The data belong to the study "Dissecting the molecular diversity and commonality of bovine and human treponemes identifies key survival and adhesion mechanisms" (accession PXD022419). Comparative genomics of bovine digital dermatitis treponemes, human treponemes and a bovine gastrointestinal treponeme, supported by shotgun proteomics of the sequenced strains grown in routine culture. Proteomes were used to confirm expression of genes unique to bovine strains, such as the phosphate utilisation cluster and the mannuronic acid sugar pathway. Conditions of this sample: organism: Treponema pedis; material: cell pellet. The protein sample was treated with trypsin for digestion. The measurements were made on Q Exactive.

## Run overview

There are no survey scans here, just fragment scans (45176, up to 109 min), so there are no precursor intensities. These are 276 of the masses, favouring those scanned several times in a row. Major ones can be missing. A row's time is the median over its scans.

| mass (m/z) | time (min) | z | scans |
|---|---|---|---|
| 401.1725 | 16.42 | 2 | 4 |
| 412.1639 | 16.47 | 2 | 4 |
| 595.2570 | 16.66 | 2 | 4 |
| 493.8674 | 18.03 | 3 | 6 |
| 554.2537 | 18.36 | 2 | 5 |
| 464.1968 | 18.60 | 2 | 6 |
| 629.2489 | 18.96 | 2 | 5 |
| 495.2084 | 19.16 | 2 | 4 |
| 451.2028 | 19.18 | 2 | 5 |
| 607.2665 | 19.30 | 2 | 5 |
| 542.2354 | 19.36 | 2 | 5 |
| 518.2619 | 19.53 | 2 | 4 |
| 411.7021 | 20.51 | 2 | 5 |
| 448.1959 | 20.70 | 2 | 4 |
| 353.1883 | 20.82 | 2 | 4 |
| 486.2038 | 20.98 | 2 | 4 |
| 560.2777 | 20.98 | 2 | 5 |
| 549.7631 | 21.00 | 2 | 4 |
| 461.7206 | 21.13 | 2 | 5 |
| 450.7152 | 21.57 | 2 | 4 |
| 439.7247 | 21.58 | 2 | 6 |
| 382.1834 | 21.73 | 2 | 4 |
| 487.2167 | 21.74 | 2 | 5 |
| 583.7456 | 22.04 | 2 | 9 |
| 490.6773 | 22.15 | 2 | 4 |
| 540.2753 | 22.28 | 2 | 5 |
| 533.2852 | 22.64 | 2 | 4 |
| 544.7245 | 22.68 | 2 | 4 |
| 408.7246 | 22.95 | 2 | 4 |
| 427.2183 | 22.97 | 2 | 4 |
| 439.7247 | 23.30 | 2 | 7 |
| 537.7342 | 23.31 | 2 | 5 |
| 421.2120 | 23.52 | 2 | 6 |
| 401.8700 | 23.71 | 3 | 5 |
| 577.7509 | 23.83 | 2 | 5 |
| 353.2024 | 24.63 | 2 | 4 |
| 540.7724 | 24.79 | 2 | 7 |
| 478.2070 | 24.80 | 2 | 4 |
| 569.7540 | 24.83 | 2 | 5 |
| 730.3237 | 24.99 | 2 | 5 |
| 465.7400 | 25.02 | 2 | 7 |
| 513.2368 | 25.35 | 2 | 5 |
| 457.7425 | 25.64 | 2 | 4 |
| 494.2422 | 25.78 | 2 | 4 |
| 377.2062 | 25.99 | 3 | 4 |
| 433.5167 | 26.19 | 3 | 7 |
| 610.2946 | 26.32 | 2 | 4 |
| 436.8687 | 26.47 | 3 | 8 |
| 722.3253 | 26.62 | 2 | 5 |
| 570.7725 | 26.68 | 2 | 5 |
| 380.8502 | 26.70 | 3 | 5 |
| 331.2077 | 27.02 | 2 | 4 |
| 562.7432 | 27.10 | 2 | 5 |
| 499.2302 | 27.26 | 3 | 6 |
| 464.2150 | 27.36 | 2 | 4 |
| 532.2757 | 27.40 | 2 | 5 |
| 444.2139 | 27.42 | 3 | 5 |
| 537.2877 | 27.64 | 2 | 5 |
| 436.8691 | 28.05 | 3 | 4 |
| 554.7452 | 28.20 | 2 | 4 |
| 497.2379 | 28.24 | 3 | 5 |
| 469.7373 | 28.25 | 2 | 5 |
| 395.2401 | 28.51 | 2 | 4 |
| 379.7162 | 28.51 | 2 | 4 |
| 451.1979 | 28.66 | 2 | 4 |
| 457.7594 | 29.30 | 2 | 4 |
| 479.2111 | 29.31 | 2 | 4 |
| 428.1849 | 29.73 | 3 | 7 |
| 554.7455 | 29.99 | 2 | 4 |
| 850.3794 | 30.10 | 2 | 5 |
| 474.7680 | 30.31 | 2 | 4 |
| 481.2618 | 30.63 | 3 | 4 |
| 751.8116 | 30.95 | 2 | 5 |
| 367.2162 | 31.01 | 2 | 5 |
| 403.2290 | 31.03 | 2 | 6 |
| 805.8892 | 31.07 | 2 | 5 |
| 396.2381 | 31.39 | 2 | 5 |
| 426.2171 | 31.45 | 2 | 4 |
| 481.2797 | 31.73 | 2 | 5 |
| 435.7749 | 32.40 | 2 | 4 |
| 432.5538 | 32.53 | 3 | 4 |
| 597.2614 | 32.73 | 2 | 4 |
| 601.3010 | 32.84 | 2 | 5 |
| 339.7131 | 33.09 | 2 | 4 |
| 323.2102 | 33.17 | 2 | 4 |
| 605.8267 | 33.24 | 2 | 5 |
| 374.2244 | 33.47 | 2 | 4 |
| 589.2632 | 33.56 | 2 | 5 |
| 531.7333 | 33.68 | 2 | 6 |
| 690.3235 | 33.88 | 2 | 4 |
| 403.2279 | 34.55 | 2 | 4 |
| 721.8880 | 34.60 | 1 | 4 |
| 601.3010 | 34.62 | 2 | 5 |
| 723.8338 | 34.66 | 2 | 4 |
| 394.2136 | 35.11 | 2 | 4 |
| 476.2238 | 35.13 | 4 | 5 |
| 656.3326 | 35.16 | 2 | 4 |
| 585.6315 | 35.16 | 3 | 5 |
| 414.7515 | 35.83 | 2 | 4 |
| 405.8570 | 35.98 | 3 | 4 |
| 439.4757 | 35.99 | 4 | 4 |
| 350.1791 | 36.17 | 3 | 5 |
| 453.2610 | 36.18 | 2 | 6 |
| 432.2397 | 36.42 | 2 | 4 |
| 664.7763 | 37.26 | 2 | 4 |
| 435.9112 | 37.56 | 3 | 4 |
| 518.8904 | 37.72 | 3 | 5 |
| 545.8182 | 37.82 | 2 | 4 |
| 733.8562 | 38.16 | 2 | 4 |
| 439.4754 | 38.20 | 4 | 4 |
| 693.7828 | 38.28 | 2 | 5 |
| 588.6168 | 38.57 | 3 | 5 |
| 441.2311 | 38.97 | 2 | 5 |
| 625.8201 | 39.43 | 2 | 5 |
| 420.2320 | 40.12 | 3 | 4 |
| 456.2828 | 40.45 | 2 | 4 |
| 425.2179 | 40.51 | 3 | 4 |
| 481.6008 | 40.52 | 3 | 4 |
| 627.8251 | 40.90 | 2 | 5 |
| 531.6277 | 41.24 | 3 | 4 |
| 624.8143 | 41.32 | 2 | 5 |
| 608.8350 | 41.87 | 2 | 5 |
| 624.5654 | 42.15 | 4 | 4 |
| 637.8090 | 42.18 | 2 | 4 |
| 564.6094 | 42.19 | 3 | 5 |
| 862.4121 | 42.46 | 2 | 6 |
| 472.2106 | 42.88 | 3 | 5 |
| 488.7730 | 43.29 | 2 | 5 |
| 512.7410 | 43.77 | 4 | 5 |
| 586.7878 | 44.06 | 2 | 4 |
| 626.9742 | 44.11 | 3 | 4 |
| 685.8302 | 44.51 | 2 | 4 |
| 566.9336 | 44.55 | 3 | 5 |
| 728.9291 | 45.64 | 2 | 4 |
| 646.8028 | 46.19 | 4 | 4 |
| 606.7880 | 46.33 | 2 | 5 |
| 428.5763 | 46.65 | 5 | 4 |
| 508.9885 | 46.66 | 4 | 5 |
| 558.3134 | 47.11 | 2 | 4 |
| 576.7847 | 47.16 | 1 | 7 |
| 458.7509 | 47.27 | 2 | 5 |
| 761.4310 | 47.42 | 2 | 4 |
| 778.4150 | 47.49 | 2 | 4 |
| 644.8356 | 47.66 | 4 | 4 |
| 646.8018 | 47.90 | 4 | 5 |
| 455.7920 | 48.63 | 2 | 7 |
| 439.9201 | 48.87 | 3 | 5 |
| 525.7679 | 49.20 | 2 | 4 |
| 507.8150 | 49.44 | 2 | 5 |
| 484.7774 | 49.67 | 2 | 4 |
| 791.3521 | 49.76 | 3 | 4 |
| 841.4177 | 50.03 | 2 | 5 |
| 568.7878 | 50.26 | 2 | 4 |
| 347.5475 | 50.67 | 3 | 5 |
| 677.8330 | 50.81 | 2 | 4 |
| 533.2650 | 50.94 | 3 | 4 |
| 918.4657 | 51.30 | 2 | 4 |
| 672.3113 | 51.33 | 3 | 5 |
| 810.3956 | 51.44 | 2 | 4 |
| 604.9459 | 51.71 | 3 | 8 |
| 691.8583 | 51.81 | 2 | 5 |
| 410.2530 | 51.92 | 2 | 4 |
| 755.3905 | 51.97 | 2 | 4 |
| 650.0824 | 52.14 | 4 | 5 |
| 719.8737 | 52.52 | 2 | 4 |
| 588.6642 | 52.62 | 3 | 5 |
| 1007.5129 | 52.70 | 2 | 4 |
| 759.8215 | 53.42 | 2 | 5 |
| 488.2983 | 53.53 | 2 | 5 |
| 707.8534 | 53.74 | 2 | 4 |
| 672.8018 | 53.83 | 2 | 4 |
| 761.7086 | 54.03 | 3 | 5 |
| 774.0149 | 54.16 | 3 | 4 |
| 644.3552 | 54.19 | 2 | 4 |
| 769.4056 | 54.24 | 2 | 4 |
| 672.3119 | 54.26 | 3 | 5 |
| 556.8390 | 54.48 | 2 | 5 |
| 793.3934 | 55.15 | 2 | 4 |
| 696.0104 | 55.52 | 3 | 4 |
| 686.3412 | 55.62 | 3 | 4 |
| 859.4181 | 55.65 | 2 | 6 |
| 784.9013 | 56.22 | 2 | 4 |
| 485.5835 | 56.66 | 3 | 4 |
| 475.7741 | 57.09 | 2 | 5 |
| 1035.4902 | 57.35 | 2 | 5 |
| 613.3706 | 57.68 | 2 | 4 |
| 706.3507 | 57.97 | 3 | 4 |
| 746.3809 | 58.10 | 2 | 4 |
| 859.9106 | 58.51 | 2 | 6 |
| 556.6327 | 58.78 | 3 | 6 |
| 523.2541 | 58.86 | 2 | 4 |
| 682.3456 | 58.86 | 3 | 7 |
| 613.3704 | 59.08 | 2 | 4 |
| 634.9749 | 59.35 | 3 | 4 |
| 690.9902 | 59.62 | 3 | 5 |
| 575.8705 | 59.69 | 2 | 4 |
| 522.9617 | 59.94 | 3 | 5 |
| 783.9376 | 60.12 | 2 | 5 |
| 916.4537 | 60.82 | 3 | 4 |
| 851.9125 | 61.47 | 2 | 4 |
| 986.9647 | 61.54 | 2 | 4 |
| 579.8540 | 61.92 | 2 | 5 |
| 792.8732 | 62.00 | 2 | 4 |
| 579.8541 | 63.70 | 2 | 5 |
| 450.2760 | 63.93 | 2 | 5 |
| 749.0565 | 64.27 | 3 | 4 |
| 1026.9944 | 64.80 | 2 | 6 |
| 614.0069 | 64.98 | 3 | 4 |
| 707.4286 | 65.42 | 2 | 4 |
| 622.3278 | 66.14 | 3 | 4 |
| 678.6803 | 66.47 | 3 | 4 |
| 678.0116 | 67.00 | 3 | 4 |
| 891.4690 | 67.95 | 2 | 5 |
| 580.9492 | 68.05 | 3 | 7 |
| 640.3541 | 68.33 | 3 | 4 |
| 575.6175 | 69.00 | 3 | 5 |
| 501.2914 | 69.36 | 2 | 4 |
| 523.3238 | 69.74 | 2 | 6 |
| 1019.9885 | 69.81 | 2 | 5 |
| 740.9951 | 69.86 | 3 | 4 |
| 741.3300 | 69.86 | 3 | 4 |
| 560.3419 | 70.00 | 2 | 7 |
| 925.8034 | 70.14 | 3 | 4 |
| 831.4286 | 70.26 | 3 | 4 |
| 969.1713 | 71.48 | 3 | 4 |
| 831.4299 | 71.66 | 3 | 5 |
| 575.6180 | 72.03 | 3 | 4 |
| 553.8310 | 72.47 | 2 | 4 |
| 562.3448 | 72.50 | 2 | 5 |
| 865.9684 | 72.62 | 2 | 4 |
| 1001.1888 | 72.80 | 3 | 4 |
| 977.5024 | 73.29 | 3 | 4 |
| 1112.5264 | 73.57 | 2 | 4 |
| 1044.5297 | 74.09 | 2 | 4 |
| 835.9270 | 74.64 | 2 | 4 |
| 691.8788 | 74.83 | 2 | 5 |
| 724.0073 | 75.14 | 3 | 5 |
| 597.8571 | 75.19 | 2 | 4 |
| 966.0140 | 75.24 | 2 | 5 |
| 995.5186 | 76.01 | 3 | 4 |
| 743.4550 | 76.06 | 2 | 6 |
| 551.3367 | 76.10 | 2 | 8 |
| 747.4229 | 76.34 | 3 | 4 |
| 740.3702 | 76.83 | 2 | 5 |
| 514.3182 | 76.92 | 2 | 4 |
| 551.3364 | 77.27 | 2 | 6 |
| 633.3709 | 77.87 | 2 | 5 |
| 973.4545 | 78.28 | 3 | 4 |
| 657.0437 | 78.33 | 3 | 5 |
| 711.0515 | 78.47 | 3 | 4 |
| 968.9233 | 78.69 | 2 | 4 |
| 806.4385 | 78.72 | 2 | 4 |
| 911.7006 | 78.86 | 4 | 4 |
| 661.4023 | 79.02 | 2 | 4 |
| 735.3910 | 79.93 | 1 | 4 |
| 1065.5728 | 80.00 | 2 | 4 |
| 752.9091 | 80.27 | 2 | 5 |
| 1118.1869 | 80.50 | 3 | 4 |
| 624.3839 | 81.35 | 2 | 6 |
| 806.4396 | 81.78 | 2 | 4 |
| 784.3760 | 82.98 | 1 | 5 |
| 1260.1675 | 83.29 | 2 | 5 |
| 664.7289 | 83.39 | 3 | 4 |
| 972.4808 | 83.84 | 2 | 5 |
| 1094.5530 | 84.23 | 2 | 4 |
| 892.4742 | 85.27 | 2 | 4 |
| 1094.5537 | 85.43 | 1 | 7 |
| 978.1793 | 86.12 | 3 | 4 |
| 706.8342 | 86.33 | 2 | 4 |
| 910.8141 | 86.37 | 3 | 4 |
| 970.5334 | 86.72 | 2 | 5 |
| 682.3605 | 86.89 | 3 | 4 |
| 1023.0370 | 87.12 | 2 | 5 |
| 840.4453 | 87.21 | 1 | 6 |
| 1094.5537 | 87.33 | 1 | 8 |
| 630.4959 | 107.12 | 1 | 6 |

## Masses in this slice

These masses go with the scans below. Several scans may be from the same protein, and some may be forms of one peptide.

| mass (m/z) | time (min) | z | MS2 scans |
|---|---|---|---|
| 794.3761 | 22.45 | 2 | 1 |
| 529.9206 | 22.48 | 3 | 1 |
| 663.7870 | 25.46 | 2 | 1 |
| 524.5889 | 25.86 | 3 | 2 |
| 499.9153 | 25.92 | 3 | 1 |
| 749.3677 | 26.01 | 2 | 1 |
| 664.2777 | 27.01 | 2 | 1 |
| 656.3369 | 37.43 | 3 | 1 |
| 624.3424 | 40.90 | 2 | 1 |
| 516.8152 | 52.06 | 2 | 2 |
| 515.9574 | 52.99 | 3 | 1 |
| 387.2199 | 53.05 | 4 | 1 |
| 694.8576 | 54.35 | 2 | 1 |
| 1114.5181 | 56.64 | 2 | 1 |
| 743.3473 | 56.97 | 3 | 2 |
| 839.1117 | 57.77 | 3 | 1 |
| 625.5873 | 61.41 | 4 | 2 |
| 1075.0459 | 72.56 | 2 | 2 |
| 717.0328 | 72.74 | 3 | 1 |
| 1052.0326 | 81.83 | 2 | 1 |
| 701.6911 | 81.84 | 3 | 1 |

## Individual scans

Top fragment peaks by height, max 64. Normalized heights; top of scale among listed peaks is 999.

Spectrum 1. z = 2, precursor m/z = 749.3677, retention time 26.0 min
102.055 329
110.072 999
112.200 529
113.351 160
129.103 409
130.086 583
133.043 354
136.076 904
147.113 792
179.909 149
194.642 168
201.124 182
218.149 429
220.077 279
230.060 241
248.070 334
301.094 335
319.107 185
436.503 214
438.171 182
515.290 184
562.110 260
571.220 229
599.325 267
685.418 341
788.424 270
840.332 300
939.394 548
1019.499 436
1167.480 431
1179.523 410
Candidate peptides:
- NGEHGSNSGVVEIAK	99%
From: Phosphatase/nucleotidase (TPE_0660, S6A320, Treponema pedis)
Fragment ions:
  102.055 imm(E)
  110.072 imm(H)
  129.103 y1-H2O+
  130.086 y1-NH3+
  147.113 y1+
  201.124 y2-NH3+
  218.149 y2+
  438.171 b4+
  599.325 y12++
  840.332 b9+
  939.394 b10+
  1167.480 b12+

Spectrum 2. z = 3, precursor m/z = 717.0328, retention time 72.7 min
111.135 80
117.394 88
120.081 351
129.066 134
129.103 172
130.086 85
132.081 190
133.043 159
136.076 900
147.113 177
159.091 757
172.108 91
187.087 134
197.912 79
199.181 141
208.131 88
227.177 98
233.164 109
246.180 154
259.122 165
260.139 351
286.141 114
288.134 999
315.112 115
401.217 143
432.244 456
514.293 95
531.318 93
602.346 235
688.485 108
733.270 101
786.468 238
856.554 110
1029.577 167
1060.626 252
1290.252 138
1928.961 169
Candidate peptides:
- TWIIEPGC(cam)YGWALAVGEVK	99%
From: Phosphatase/nucleotidase (TPE_0660, S6A320, Treponema pedis)
Fragment ions:
  129.103 y1-H2O+
  130.086 y1-NH3+
  133.043 imm(C(cam))
  136.076 imm(Y)
  147.113 y1+
  159.091 imm(W)
  199.181 internal II-CO
  227.177 internal II
  246.180 y2+
  260.139 a2+
  286.141 internal VGE
  288.134 b2+
  315.112 internal PGC(cam)
  401.217 b3+
  432.244 y4+
  514.293 b4+
  531.318 y5+
  602.346 y6+
  786.468 y8+
  1029.577 y10+

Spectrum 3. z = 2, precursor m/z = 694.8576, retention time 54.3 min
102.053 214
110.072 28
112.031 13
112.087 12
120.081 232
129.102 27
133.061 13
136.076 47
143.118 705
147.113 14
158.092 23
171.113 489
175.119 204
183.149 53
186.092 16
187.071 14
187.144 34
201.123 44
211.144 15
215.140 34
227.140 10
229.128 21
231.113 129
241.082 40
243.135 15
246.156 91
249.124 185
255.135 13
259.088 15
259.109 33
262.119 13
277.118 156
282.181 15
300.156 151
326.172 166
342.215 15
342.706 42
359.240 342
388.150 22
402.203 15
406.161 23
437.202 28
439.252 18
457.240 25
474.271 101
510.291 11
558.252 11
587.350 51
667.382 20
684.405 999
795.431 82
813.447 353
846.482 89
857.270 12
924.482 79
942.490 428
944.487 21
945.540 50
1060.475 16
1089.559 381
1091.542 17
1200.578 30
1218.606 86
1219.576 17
Candidate peptides:
- GLEFEEPIDIAR	99%
From: Phosphatase/nucleotidase (TPE_0660, S6A320, Treponema pedis)
Fragment ions:
  112.087 imm(R-NH3)
  120.081 imm(F)
  143.118 a2+
  158.092 y1-NH3+
  171.113 b2+
  175.119 y1+
  183.149 internal PI-CO
  211.144 internal PI
  215.140 internal LE-CO
  229.128 y2-NH3+
  243.135 internal LE
  246.156 y2+
  249.124 internal EF-CO
  259.109 internal EF-H2O
  277.118 internal EF
  300.156 b3+
  326.172 internal PID
  342.215 y3-NH3+
  342.706 y6++
  359.240 y3+
  388.150 internal EFE-H2O
  406.161 internal EFE
  439.252 internal PIDI
  457.240 y4-NH3+
  474.271 y4+
  510.291 internal PIDIA
  558.252 b5-H2O+
  587.350 y5+
  667.382 y6-NH3+
  684.405 y6+
  795.431 y7-H2O+
  813.447 y7+
  924.482 y8-H2O+
  942.490 y8+
  1089.559 y9+
  1218.606 y10+

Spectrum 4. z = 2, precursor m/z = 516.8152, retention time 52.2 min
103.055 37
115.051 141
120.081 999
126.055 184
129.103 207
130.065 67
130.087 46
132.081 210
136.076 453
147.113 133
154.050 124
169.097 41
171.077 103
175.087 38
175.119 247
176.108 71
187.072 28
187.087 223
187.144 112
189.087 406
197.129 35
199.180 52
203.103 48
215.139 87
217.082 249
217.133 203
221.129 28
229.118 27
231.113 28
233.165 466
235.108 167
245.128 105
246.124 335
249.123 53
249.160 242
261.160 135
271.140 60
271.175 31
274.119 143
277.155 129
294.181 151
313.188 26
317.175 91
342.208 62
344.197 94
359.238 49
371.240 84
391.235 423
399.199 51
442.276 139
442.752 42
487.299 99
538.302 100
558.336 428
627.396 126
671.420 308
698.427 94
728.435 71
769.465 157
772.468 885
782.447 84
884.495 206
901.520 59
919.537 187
Candidate peptides:
- IFTLAQALR	99%
From: Phosphatase/nucleotidase (TPE_0660, S6A320, Treponema pedis)
Fragment ions:
  120.081 imm(F)
  175.119 y1+
  233.165 a2+
  261.160 b2+
  271.140 internal AQA
  271.175 y2-NH3+
  313.188 internal LAQ
  344.197 b3-H2O+
  359.238 y3+
  487.299 y4+
  558.336 y5+
  671.420 y6+
  772.468 y7+
  901.520 y8-H2O+
  919.537 y8+
Probably mixed in: SWYLIDAAGKPLGR (3+), giving b2+ 274.119, y4+ 442.276, y6+ 627.396, y7+ 698.427, y8+ 769.465, y9+ 884.495

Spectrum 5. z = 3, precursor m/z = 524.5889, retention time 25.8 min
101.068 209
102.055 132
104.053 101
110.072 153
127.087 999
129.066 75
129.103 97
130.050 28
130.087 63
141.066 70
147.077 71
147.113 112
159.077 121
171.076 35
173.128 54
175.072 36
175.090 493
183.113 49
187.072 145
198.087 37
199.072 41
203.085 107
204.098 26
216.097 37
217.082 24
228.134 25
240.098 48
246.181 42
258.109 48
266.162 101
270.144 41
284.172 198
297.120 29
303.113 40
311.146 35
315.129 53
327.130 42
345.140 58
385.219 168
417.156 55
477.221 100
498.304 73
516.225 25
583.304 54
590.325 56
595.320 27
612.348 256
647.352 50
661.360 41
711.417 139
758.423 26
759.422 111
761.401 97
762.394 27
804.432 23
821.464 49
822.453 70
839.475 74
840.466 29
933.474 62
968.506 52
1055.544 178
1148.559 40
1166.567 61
Candidate peptides:
- AMGEQSEQVNLTHK	99%
From: Phosphatase/nucleotidase (TPE_0660, S6A320, Treponema pedis)
Fragment ions:
  102.055 imm(E)
  104.053 imm(M)
  110.072 imm(H)
  129.103 y1-H2O+
  130.087 y1-NH3+
  147.113 y1+
  159.077 internal GE-CO
  175.090 a2+
  187.072 internal GE
  198.087 internal QS-H2O
  199.072 internal SE-H2O
  203.085 b2+
  216.097 internal QS
  217.082 internal SE
  228.134 internal QV
  240.098 internal EQ-H2O
  258.109 internal EQ
  266.162 y2-H2O+
  284.172 y2+
  297.120 internal GEQ-H2O
  315.129 internal GEQ
  327.130 internal EQS-H2O
  345.140 internal EQS
  385.219 y3+
  498.304 y4+
  583.304 y10-H2O++
  595.320 y5-NH3+
  612.348 y5+
  711.417 y6+
  821.464 y7-H2O+
  822.453 y7-NH3+
  839.475 y7+
  1055.544 y9+

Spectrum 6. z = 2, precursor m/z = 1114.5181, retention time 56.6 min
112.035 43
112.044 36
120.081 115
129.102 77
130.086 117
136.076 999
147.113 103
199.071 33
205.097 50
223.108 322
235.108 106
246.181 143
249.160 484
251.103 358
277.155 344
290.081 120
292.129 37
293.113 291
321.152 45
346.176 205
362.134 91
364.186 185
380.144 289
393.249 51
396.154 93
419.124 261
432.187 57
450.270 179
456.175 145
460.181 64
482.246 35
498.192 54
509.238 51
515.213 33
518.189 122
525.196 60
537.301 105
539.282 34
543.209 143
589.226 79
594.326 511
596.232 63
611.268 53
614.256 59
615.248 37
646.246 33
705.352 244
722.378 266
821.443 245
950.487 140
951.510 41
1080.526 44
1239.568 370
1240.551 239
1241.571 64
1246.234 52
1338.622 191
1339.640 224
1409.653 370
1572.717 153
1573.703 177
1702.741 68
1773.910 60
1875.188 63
Candidate peptides:
- LYSYEYAVC(cam)EEVQGSGFVK	99%
From: Phosphatase/nucleotidase (TPE_0660, S6A320, Treponema pedis)
Fragment ions:
  120.081 imm(F)
  129.102 y1-H2O+
  130.086 y1-NH3+
  136.076 imm(Y)
  147.113 y1+
  205.097 internal GF
  223.108 internal YS-CO
  235.108 internal YA
  246.181 y2+
  249.160 a2+
  251.103 internal YS
  277.155 b2+
  290.081 internal C(cam)E
  292.129 internal SGF
  293.113 internal YE
  346.176 b3-H2O+
  362.134 internal SYE-H2O
  364.186 b3+
  380.144 internal SYE
  393.249 y3+
  419.124 internal C(cam)EE
  450.270 y4+
  456.175 internal YEY
  460.181 internal AVC(cam)E
  509.238 b4-H2O+
  518.189 internal VC(cam)EE
  537.301 y5+
  543.209 internal YSYE
  594.326 y6+
  705.352 y13++
  722.378 y7+
  821.443 y8+
  950.487 y9+
  1239.568 y11+
  1338.622 y12+
  1409.653 y13+
  1572.717 y14+

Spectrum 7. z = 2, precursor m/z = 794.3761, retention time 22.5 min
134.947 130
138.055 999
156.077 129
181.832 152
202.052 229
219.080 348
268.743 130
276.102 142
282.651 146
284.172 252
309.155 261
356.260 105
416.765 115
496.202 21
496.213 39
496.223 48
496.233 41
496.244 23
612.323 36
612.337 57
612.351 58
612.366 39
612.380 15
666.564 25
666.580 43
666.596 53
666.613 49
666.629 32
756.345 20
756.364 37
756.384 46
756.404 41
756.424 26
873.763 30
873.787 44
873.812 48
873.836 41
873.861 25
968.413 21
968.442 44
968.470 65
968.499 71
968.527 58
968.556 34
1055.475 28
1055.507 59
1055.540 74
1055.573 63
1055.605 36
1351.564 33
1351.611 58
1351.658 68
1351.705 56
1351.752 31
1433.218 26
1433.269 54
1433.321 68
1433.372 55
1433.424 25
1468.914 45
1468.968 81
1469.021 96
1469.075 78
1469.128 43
Compared with scan 5, the neutral mass is about 15.99 Da heavier. The peaks in common include that scan's y2+, y5+ and y9+. Shifted by that mass: scan 5's b2+ to 219.080.
Candidate peptides:
- AM(ox)GEQSEQVNLTHK	90%
From: Phosphatase/nucleotidase (TPE_0660, S6A320, Treponema pedis)
Fragment ions:
  219.080 b2+
  276.102 b3+
  284.172 y2+
  612.351 y5+
  968.527 y8+
  1055.540 y9+
  1351.658 y12-H2O+

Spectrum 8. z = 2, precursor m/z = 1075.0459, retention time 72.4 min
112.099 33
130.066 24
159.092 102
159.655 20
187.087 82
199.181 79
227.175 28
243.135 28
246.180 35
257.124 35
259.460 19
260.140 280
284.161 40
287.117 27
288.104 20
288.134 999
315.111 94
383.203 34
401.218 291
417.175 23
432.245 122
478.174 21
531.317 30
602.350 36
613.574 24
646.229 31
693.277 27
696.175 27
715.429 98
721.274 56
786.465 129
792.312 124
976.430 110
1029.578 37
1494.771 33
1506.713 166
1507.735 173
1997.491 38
The same neutral mass as scan 2, in a different charge state and at about the same time. Recurring here: scan 2's b2+, b3+, y2+, y4+, y5+, y6+, y8+ and y10+.
Candidate peptides:
- TWIIEPGC(cam)YGWALAVGEVK	99%
From: Phosphatase/nucleotidase (TPE_0660, S6A320, Treponema pedis)
Fragment ions:
  159.092 imm(W)
  199.181 internal II-CO
  227.175 internal II
  243.135 internal IE
  246.180 y2+
  260.140 a2+
  288.134 b2+
  315.111 internal PGC(cam)
  383.203 b3-H2O+
  401.218 b3+
  432.245 y4+
  478.174 internal PGC(cam)Y
  531.317 y5+
  602.350 y6+
  715.429 y7+
  721.274 internal PGC(cam)YGW
  786.465 y8+
  1029.578 y10+
  1506.713 y14+

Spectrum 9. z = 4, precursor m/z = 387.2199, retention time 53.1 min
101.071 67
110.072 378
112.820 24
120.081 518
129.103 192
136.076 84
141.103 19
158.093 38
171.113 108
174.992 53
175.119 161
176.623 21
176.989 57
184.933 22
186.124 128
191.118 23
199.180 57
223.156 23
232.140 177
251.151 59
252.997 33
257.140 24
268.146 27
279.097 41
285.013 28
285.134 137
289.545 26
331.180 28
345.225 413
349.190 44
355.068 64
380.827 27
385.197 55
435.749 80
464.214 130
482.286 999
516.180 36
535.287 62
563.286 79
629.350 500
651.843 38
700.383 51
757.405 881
Candidate peptides:
- GKYDVLIGAFHLGR	99%
From: Phosphatase/nucleotidase (TPE_0660, S6A320, Treponema pedis)
Fragment ions:
  110.072 imm(H)
  120.081 imm(F)
  136.076 imm(Y)
  158.093 y1-NH3+
  171.113 internal IG
  175.119 y1+
  186.124 b2+
  223.156 internal HL-CO
  232.140 y2+
  251.151 internal HL
  257.140 internal FH-CO
  279.097 internal YD
  285.134 internal FH
  331.180 b3-H2O+
  345.225 y3+
  349.190 b3+
  435.749 y8++
  464.214 b4+
  482.286 y4+
  535.287 a5+
  563.286 b5+
  629.350 y5+
  700.383 y6+
  757.405 y7+

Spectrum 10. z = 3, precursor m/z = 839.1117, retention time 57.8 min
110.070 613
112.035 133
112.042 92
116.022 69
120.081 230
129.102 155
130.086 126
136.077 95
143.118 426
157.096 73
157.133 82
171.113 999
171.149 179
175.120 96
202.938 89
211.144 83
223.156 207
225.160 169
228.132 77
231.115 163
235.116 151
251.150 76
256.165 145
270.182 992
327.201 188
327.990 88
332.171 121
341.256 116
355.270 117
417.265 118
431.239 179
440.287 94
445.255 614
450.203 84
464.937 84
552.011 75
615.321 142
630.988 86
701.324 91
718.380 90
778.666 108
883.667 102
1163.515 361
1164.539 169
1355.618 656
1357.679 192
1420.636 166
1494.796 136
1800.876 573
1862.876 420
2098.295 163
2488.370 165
Candidate peptides:
- VAVVGLLPPHIPM(ox)WEASSPSHFK	60%
From: Phosphatase/nucleotidase (TPE_0660, S6A320, Treponema pedis), if the peptide is right
Fragment ions:
  110.070 imm(H)
  120.081 imm(F)
  129.102 y1-H2O+
  130.086 y1-NH3+
  143.118 a2+
  171.113 b2+
  256.165 internal VVG
  270.182 b3+
  327.201 internal AVVG
  332.171 internal PPH
  431.239 y3+
  445.255 internal LPPH
  615.321 y5+
  701.324 y12-H2O++

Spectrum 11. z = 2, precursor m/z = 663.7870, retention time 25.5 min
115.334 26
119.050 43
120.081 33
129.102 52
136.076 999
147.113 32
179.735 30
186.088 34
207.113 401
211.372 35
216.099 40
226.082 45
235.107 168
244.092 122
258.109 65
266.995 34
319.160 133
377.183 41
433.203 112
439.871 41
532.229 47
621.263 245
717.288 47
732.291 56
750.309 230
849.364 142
Candidate peptides:
- YANEVEGMNGDK	99%
From: Phosphatase/nucleotidase (TPE_0660, S6A320, Treponema pedis)
Fragment ions:
  129.102 y1-H2O+
  136.076 imm(Y)
  147.113 y1+
  186.088 internal AN
  207.113 a2+
  216.099 internal NE-CO
  226.082 internal NE-H2O
  235.107 b2+
  244.092 internal NE
  319.160 y3+
  433.203 y4+
  621.263 y6+
  732.291 y7-H2O+
  750.309 y7+
  849.364 y8+

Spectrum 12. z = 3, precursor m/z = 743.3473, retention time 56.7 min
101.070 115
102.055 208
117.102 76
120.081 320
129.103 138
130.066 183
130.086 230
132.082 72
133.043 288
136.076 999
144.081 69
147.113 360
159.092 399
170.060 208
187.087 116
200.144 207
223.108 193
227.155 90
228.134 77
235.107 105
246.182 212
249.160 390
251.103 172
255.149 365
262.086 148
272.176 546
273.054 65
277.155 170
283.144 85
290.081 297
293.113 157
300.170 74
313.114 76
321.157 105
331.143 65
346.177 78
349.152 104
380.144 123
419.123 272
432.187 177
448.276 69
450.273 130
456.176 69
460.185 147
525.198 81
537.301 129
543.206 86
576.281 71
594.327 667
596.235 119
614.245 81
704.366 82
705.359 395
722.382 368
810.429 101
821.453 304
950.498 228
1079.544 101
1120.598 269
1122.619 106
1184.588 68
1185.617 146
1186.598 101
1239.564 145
The same neutral mass as scan 6, at another charge and at about the same time. Recurring here: that scan's y2+, y4+, y5+, y6+, y7+, y8+, y9+ and y11+.
Candidate peptides:
- LYSYEYAVC(cam)EEVQGSGFVK	99%
From: Phosphatase/nucleotidase (TPE_0660, S6A320, Treponema pedis)
Fragment ions:
  101.070 imm(Q)
  102.055 imm(E)
  120.081 imm(F)
  129.103 y1-H2O+
  130.086 y1-NH3+
  133.043 imm(C(cam))
  136.076 imm(Y)
  147.113 y1+
  223.108 internal YS-CO
  228.134 internal VQ
  235.107 internal YA
  246.182 y2+
  249.160 a2+
  251.103 internal YS
  262.086 internal C(cam)E-CO
  277.155 b2+
  290.081 internal C(cam)E
  293.113 internal YE
  331.143 internal AVC(cam)
  346.177 b3-H2O+
  349.152 internal GSGF
  380.144 internal SYE
  419.123 internal C(cam)EE
  450.273 y4+
  456.176 internal YEY
  460.185 internal AVC(cam)E
  537.301 y5+
  543.206 internal YSYE
  594.327 y6+
  704.366 y7-H2O+
  705.359 y7-NH3+
  722.382 y7+
  821.453 y8+
  950.498 y9+
  1079.544 y10+
  1239.564 y11+

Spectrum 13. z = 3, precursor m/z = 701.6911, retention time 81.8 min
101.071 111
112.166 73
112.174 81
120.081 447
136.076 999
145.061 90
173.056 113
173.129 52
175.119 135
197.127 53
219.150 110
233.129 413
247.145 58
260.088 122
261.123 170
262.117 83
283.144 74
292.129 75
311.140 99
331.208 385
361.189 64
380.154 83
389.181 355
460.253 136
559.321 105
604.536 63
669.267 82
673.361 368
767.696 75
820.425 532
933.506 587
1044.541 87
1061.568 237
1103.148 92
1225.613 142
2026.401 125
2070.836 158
Candidate peptides:
- DGSYFVLPYQLFNVEGVR	99%
From: Phosphatase/nucleotidase (TPE_0660, S6A320, Treponema pedis)
Fragment ions:
  101.071 imm(Q)
  120.081 imm(F)
  136.076 imm(Y)
  145.061 a2+
  173.056 b2+
  175.119 y1+
  219.150 internal FV-CO
  233.129 internal PY-CO
  247.145 internal FV
  260.088 b3+
  261.123 internal PY
  262.117 internal FN
  283.144 internal YF-CO
  292.129 internal YQ
  311.140 internal YF
  331.208 y3+
  361.189 internal FNV
  389.181 internal PYQ
  460.253 y4+
  559.321 y5+
  673.361 y6+
  820.425 y7+
  933.506 y8+
  1044.541 y9-NH3+
  1061.568 y9+

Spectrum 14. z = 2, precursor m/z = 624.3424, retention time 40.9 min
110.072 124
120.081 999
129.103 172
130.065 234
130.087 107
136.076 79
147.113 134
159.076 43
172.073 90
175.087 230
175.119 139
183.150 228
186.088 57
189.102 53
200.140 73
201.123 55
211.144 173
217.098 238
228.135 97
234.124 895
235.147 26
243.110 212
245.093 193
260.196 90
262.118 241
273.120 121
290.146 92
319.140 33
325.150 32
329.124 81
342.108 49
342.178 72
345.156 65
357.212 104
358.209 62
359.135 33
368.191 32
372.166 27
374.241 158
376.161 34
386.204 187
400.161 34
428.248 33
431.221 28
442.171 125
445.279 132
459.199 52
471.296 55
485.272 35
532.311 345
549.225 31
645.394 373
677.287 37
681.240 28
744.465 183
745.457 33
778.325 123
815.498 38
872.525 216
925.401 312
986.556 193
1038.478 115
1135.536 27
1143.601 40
Candidate peptides:
- NFNGAVLSANIK	99%
From: Phosphatase/nucleotidase (TPE_0660, S6A320, Treponema pedis)
Fragment ions:
  120.081 imm(F)
  129.103 y1-H2O+
  130.087 y1-NH3+
  147.113 y1+
  159.076 internal SA
  172.073 internal NG
  186.088 internal AN
  200.140 internal NI-CO
  201.123 internal LS
  228.135 internal NI
  234.124 a2+
  243.110 internal NGA
  245.093 b2-NH3+
  260.196 y2+
  262.118 b2+
  273.120 internal SAN
  319.140 internal FNG
  342.178 internal NGAV
  357.212 y3-NH3+
  359.135 b3-NH3+
  374.241 y3+
  376.161 b3+
  386.204 internal LSAN
  428.248 y4-NH3+
  445.279 y4+
  485.272 y10-NH3++
  532.311 y5+
  645.394 y6+
  744.465 y7+
  815.498 y8+
  872.525 y9+
  986.556 y10+
Probably mixed in: IPIFTQSGDDR (2+), giving y1+ 175.119, b2+ 211.144, y2+ 290.146, b4+ 471.296, y5+ 549.225, y6+ 677.287, y8+ 925.401, y10+ 1135.536

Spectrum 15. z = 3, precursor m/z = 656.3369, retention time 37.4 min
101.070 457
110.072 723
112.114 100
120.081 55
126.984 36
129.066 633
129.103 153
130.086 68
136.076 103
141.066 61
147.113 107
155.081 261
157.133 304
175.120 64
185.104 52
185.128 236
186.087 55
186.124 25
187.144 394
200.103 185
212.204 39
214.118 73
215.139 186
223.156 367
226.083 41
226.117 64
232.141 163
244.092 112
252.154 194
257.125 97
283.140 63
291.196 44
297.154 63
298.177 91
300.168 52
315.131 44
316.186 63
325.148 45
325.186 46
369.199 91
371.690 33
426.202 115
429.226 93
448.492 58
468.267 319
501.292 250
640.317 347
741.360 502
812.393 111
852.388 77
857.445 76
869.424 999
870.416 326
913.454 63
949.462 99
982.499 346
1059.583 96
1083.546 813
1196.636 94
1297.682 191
Candidate peptides:
- GAAGAENVTITIGATGDVHGR	99%
From: Phosphatase/nucleotidase (TPE_0660, S6A320, Treponema pedis)
Fragment ions:
  101.070 a2+
  110.072 imm(H)
  129.066 b2+
  175.120 y1+
  185.104 y3++
  186.124 internal NV-CO
  187.144 internal TI-CO
  200.103 b3+
  214.118 internal NV
  215.139 internal TI
  226.083 internal EN-H2O
  232.141 y2+
  244.092 internal EN
  257.125 b4+
  298.177 internal TIT-H2O
  315.131 internal AEN
  316.186 internal TIT
  369.199 y3+
  426.202 y9-H2O++
  468.267 y4+
  640.317 y6+
  741.360 y7+
  812.393 y8+
  852.388 y9-NH3+
  869.424 y9+
  982.499 y10+
  1083.546 y11+
  1196.636 y12+
  1297.682 y13+

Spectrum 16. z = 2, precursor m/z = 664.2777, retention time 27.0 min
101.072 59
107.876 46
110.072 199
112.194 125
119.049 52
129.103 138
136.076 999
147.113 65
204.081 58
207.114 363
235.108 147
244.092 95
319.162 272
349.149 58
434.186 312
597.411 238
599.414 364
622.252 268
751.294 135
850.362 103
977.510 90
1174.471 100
Compared with scan 11, the neutral mass is about 0.98 Da heavier. Shared peaks include that scan's b2+, y1+ and y3+. Moved by the same mass: scan 11's y4+ to 434.186, y6+ to 622.252, y7+ to 751.294, y8+ to 850.362.
Candidate peptides:
- YANEVEGMN(deam)GDK	99%
From: Phosphatase/nucleotidase (TPE_0660, S6A320, Treponema pedis)
Fragment ions:
  129.103 y1-H2O+
  136.076 imm(Y)
  147.113 y1+
  207.114 a2+
  235.108 b2+
  244.092 internal NE
  319.162 y3+
  349.149 b3+
  434.186 y4+
  622.252 y6+
  751.294 y7+
  850.362 y8+

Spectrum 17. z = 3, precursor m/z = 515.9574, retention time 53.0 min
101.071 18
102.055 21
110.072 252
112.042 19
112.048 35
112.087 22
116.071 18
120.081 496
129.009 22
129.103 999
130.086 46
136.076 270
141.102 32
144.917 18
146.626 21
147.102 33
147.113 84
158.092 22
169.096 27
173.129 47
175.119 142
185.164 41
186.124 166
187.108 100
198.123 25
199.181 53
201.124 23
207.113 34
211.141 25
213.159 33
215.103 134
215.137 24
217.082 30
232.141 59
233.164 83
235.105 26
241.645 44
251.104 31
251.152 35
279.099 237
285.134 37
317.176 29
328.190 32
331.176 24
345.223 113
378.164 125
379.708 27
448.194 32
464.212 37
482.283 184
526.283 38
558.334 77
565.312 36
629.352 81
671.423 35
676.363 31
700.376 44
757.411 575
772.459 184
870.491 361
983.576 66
Same neutral mass as scan 9, in a different charge state and at about the same time. The peaks in common include that scan's b2+, b4+, y1+, y2+, y3+, y4+, y5+ and y7+.
Candidate peptides:
- GKYDVLIGAFHLGR	99%
From: Phosphatase/nucleotidase (TPE_0660, S6A320, Treponema pedis)
Fragment ions:
  110.072 imm(H)
  112.087 imm(R-NH3)
  120.081 imm(F)
  136.076 imm(Y)
  158.092 y1-NH3+
  169.096 b2-NH3+
  175.119 y1+
  185.164 internal VL-CO
  186.124 b2+
  187.108 internal DV-CO
  213.159 internal VL
  215.103 internal DV
  232.141 y2+
  241.645 y4++
  251.104 internal YD-CO
  279.099 internal YD
  285.134 internal FH
  331.176 b3-H2O+
  345.223 y3+
  378.164 internal YDV
  464.212 b4+
  482.283 y4+
  629.352 y5+
  676.363 b6+
  757.411 y7+
  870.491 y8+
  983.576 y9+

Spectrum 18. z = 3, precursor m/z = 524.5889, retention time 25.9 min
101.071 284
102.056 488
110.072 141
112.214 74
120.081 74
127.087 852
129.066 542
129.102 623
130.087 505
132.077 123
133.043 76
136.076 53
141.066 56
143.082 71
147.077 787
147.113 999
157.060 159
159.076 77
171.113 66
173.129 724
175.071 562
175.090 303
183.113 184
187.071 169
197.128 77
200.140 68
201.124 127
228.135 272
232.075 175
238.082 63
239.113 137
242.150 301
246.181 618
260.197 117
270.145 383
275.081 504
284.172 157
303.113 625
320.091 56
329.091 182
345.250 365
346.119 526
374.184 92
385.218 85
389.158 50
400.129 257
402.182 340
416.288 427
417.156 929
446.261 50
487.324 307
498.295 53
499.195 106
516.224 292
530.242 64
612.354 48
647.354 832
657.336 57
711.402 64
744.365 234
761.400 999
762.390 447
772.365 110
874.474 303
The same precursor as scan 5 and at about the same time. Recurring here: that scan's y1+, y2+, y3+, y4+, y5+ and y6+.
Candidate peptides:
- AMGEQSEQVNLTHK	90%
From: Phosphatase/nucleotidase (TPE_0660, S6A320, Treponema pedis)
Fragment ions:
  101.071 imm(Q)
  102.056 imm(E)
  110.072 imm(H)
  129.102 y1-H2O+
  130.087 y1-NH3+
  147.113 y1+
  175.090 a2+
  284.172 y2+
  385.218 y3+
  498.295 y4+
  499.195 b5-H2O+
  612.354 y5+
  711.402 y6+
Probably mixed in: SSLNC(cam)AAVVK (2+), giving b2+ 175.071, y2+ 246.181, y3+ 345.250, y4+ 416.288, y5+ 487.324, y6+ 647.354, y7+ 761.400, y8+ 874.474

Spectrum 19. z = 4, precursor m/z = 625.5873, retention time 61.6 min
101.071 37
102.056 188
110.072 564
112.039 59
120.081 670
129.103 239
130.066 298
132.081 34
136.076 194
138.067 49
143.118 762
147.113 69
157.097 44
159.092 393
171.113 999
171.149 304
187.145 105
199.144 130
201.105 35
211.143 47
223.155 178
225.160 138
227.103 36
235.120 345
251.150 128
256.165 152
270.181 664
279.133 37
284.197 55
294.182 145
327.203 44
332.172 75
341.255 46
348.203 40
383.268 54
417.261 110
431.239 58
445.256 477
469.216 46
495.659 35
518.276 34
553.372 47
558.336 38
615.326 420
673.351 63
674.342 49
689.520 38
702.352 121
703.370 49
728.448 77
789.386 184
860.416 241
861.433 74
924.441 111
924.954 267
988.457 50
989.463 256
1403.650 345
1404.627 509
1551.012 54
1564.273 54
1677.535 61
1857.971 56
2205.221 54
Candidate peptides:
- VAVVGLLPPHIPMWEASSPSHFK	99%
From: Phosphatase/nucleotidase (TPE_0660, S6A320, Treponema pedis)
Fragment ions:
  102.056 imm(E)
  110.072 imm(H)
  120.081 imm(F)
  129.103 y1-H2O+
  143.118 a2+
  147.113 y1+
  157.097 internal VG
  159.092 imm(W)
  171.113 b2+
  171.149 internal VV-CO
  199.144 internal VV
  211.143 internal LP
  223.155 internal HI-CO
  235.120 internal PH
  251.150 internal HI
  256.165 internal VVG
  270.181 b3+
  284.197 internal GLL
  294.182 y2+
  327.203 internal AVVG
  332.172 internal PPH
  348.203 internal PHI
  383.268 internal VGLL
  431.239 y3+
  445.256 internal LPPH
  469.216 internal PSHF
  518.276 y4+
  615.326 y5+
  673.351 internal PPHIPM
  702.352 y6+
  789.386 y7+
  860.416 y8+
  924.441 y16++
  989.463 y9+
  1403.650 y12+

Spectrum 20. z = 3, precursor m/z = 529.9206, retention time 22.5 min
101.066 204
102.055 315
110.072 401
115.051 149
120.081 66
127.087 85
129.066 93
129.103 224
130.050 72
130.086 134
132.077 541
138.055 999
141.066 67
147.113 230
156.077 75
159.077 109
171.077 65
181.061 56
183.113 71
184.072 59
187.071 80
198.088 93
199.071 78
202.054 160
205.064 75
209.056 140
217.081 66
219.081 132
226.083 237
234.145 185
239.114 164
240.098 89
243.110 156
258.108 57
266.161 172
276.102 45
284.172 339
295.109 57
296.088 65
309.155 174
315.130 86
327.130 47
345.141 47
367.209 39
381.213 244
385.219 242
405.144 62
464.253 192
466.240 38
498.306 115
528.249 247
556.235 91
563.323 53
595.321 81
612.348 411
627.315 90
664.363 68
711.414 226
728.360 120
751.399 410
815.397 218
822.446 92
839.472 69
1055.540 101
The same neutral mass as scan 7, at another charge and at about the same time. The peaks in common include that scan's b2+, b3+, y2+, y5+ and y9+.
Candidate peptides:
- AM(ox)GEQSEQVNLTHK	99%
From: Phosphatase/nucleotidase (TPE_0660, S6A320, Treponema pedis)
Fragment ions:
  102.055 imm(E)
  110.072 imm(H)
  129.103 y1-H2O+
  130.086 y1-NH3+
  147.113 y1+
  219.081 b2+
  266.161 y2-H2O+
  276.102 b3+
  284.172 y2+
  315.130 internal GEQ
  327.130 internal EQS-H2O
  345.141 internal EQS
  367.209 y3-H2O+
  385.219 y3+
  405.144 b4+
  466.240 internal NLTH
  498.306 y4+
  556.235 b6-CH4SO+
  595.321 y5-NH3+
  612.348 y5+
  711.414 y6+
  822.446 y7-NH3+
  839.472 y7+
  1055.540 y9+
Probably mixed in: NQSTVM(ox)FSK (2+), giving y2+ 234.145, b2+ 243.110, y3+ 381.213, y4+ 528.249, y5+ 627.315, y6+ 728.360, y7+ 815.397

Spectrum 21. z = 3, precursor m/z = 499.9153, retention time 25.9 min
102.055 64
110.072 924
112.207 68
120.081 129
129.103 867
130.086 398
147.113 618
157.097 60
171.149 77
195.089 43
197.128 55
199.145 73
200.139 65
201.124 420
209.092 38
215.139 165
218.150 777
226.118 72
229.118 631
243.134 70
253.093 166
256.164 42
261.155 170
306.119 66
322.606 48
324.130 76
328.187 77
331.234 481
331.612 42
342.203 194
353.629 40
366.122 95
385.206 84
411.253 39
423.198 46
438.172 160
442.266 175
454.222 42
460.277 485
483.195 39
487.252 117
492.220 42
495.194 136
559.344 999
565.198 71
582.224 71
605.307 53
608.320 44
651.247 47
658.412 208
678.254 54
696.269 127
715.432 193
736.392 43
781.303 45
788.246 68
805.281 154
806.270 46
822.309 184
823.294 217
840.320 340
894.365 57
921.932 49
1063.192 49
The same neutral mass as scan 1, at another charge and at about the same time. Shared peaks include that scan's b4+, b9+, y1+ and y2+.
Candidate peptides:
- NGEHGSNSGVVEIAK	99%
From: Phosphatase/nucleotidase (TPE_0660, S6A320, Treponema pedis)
Fragment ions:
  102.055 imm(E)
  110.072 imm(H)
  129.103 y1-H2O+
  130.086 y1-NH3+
  147.113 y1+
  157.097 internal GV
  171.149 internal VV-CO
  195.089 internal HG
  199.145 internal VV
  200.139 y2-H2O+
  201.124 y2-NH3+
  215.139 internal EI-CO
  218.150 y2+
  229.118 internal VE
  243.134 internal EI
  256.164 internal GVV
  306.119 internal GEH-H2O
  324.130 internal GEH
  328.187 internal VVE
  331.234 y3+
  342.203 internal VEI
  385.206 internal GVVE
  438.172 b4+
  442.266 y4-H2O+
  460.277 y4+
  495.194 b5+
  559.344 y5+
  565.198 b6-NH3+
  582.224 b6+
  658.412 y6+
  678.254 b7-H2O+
  696.269 b7+
  715.432 y7+
  822.309 b9-H2O+
  823.294 b9-NH3+
  840.320 b9+

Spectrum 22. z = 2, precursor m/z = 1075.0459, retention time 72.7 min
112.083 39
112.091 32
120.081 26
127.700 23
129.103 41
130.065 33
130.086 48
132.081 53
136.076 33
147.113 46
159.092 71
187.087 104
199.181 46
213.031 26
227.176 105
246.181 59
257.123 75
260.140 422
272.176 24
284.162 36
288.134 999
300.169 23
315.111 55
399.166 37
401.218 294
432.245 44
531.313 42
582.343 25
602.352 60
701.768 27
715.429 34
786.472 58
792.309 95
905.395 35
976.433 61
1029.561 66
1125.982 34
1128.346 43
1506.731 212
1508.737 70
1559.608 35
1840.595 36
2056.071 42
Same precursor as scan 8 and at about the same time. The peaks in common include that scan's b3+, y2+, y4+, y5+, y6+, y7+, y8+ and y14+.
Candidate peptides:
- TWIIEPGC(cam)YGWALAVGEVK	99%
From: Phosphatase/nucleotidase (TPE_0660, S6A320, Treponema pedis)
Fragment ions:
  129.103 y1-H2O+
  130.086 y1-NH3+
  136.076 imm(Y)
  147.113 y1+
  159.092 imm(W)
  199.181 internal II-CO
  227.176 internal II
  246.181 y2+
  260.140 a2+
  272.176 internal WI-CO
  288.134 b2+
  300.169 internal WI
  315.111 internal PGC(cam)
  401.218 b3+
  432.245 y4+
  531.313 y5+
  602.352 y6+
  715.429 y7+
  786.472 y8+
  1506.731 y14+

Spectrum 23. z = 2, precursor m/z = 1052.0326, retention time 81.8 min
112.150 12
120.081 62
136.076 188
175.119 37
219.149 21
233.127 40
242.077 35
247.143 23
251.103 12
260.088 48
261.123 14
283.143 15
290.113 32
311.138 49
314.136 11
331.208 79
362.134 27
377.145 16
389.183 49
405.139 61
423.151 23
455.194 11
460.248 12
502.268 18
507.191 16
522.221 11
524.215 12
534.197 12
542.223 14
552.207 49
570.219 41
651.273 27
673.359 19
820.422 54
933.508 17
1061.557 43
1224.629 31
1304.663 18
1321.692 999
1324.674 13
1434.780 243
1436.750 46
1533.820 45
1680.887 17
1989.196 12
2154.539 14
Same neutral mass as scan 13, at another charge and at about the same time. The peaks in common include that scan's b3+, y1+, y3+, y4+, y6+, y7+, y8+ and y9+.
Candidate peptides:
- DGSYFVLPYQLFNVEGVR	99%
From: Phosphatase/nucleotidase (TPE_0660, S6A320, Treponema pedis)
Fragment ions:
  120.081 imm(F)
  136.076 imm(Y)
  175.119 y1+
  219.149 internal FV-CO
  233.127 internal PY-CO
  242.077 b3-H2O+
  247.143 internal FV
  251.103 internal SY
  260.088 b3+
  261.123 internal PY
  283.143 internal YF-CO
  311.138 internal YF
  331.208 y3+
  405.139 b4-H2O+
  423.151 b4+
  460.248 y4+
  542.223 a5+
  552.207 b5-H2O+
  570.219 b5+
  651.273 b6-H2O+
  673.359 y6+
  820.422 y7+
  933.508 y8+
  1061.557 y9+
  1224.629 y10+
  1304.663 y11-NH3+
  1321.692 y11+
  1434.780 y12+
  1533.820 y13+
  1680.887 y14+

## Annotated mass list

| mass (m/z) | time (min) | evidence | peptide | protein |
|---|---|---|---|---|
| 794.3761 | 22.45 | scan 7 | AM(ox)GEQSEQVNLTHK | Phosphatase/nucleotidase (S6A320) |
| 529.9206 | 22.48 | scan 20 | AM(ox)GEQSEQVNLTHK | Phosphatase/nucleotidase (S6A320) |
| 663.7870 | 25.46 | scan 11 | YANEVEGMNGDK | Phosphatase/nucleotidase (S6A320) |
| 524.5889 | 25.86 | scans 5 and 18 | AMGEQSEQVNLTHK | Phosphatase/nucleotidase (S6A320) |
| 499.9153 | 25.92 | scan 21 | NGEHGSNSGVVEIAK | Phosphatase/nucleotidase (S6A320) |
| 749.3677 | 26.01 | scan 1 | NGEHGSNSGVVEIAK | Phosphatase/nucleotidase (S6A320) |
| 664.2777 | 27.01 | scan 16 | YANEVEGMN(deam)GDK | Phosphatase/nucleotidase (S6A320) |
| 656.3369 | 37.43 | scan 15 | GAAGAENVTITIGATGDVHGR | Phosphatase/nucleotidase (S6A320) |
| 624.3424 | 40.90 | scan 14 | NFNGAVLSANIK | Phosphatase/nucleotidase (S6A320) |
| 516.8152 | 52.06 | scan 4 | IFTLAQALR | Phosphatase/nucleotidase (S6A320) |
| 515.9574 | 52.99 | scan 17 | GKYDVLIGAFHLGR | Phosphatase/nucleotidase (S6A320) |
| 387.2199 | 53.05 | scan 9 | GKYDVLIGAFHLGR | Phosphatase/nucleotidase (S6A320) |
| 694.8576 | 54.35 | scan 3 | GLEFEEPIDIAR | Phosphatase/nucleotidase (S6A320) |
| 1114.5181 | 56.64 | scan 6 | LYSYEYAVC(cam)EEVQGSGFVK | Phosphatase/nucleotidase (S6A320) |
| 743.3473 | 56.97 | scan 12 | LYSYEYAVC(cam)EEVQGSGFVK | Phosphatase/nucleotidase (S6A320) |
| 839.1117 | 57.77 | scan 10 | VAVVGLLPPHIPM(ox)WEASSPSHFK (uncertain) | Phosphatase/nucleotidase (S6A320), if the peptide is right |
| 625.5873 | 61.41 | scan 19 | VAVVGLLPPHIPMWEASSPSHFK | Phosphatase/nucleotidase (S6A320) |
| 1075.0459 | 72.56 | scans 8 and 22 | TWIIEPGC(cam)YGWALAVGEVK | Phosphatase/nucleotidase (S6A320) |
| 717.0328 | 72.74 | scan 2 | TWIIEPGC(cam)YGWALAVGEVK | Phosphatase/nucleotidase (S6A320) |
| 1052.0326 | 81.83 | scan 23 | DGSYFVLPYQLFNVEGVR | Phosphatase/nucleotidase (S6A320) |
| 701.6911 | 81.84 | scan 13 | DGSYFVLPYQLFNVEGVR | Phosphatase/nucleotidase (S6A320) |

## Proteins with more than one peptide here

- Scans 1, 2, 3, 4, 5, 6, 7, 8, 9, 11, 12, 13, 14, 15, 16, 17, 18, 19, 20, 21, 22 and 23: 12 peptides of Phosphatase/nucleotidase (TPE_0660, S6A320, Treponema pedis). These scans cover residues 42-55, 60-108, 171-182, 186-238, 246-274 and 291-321 of its 636 residues. Scan 10 may belong here too.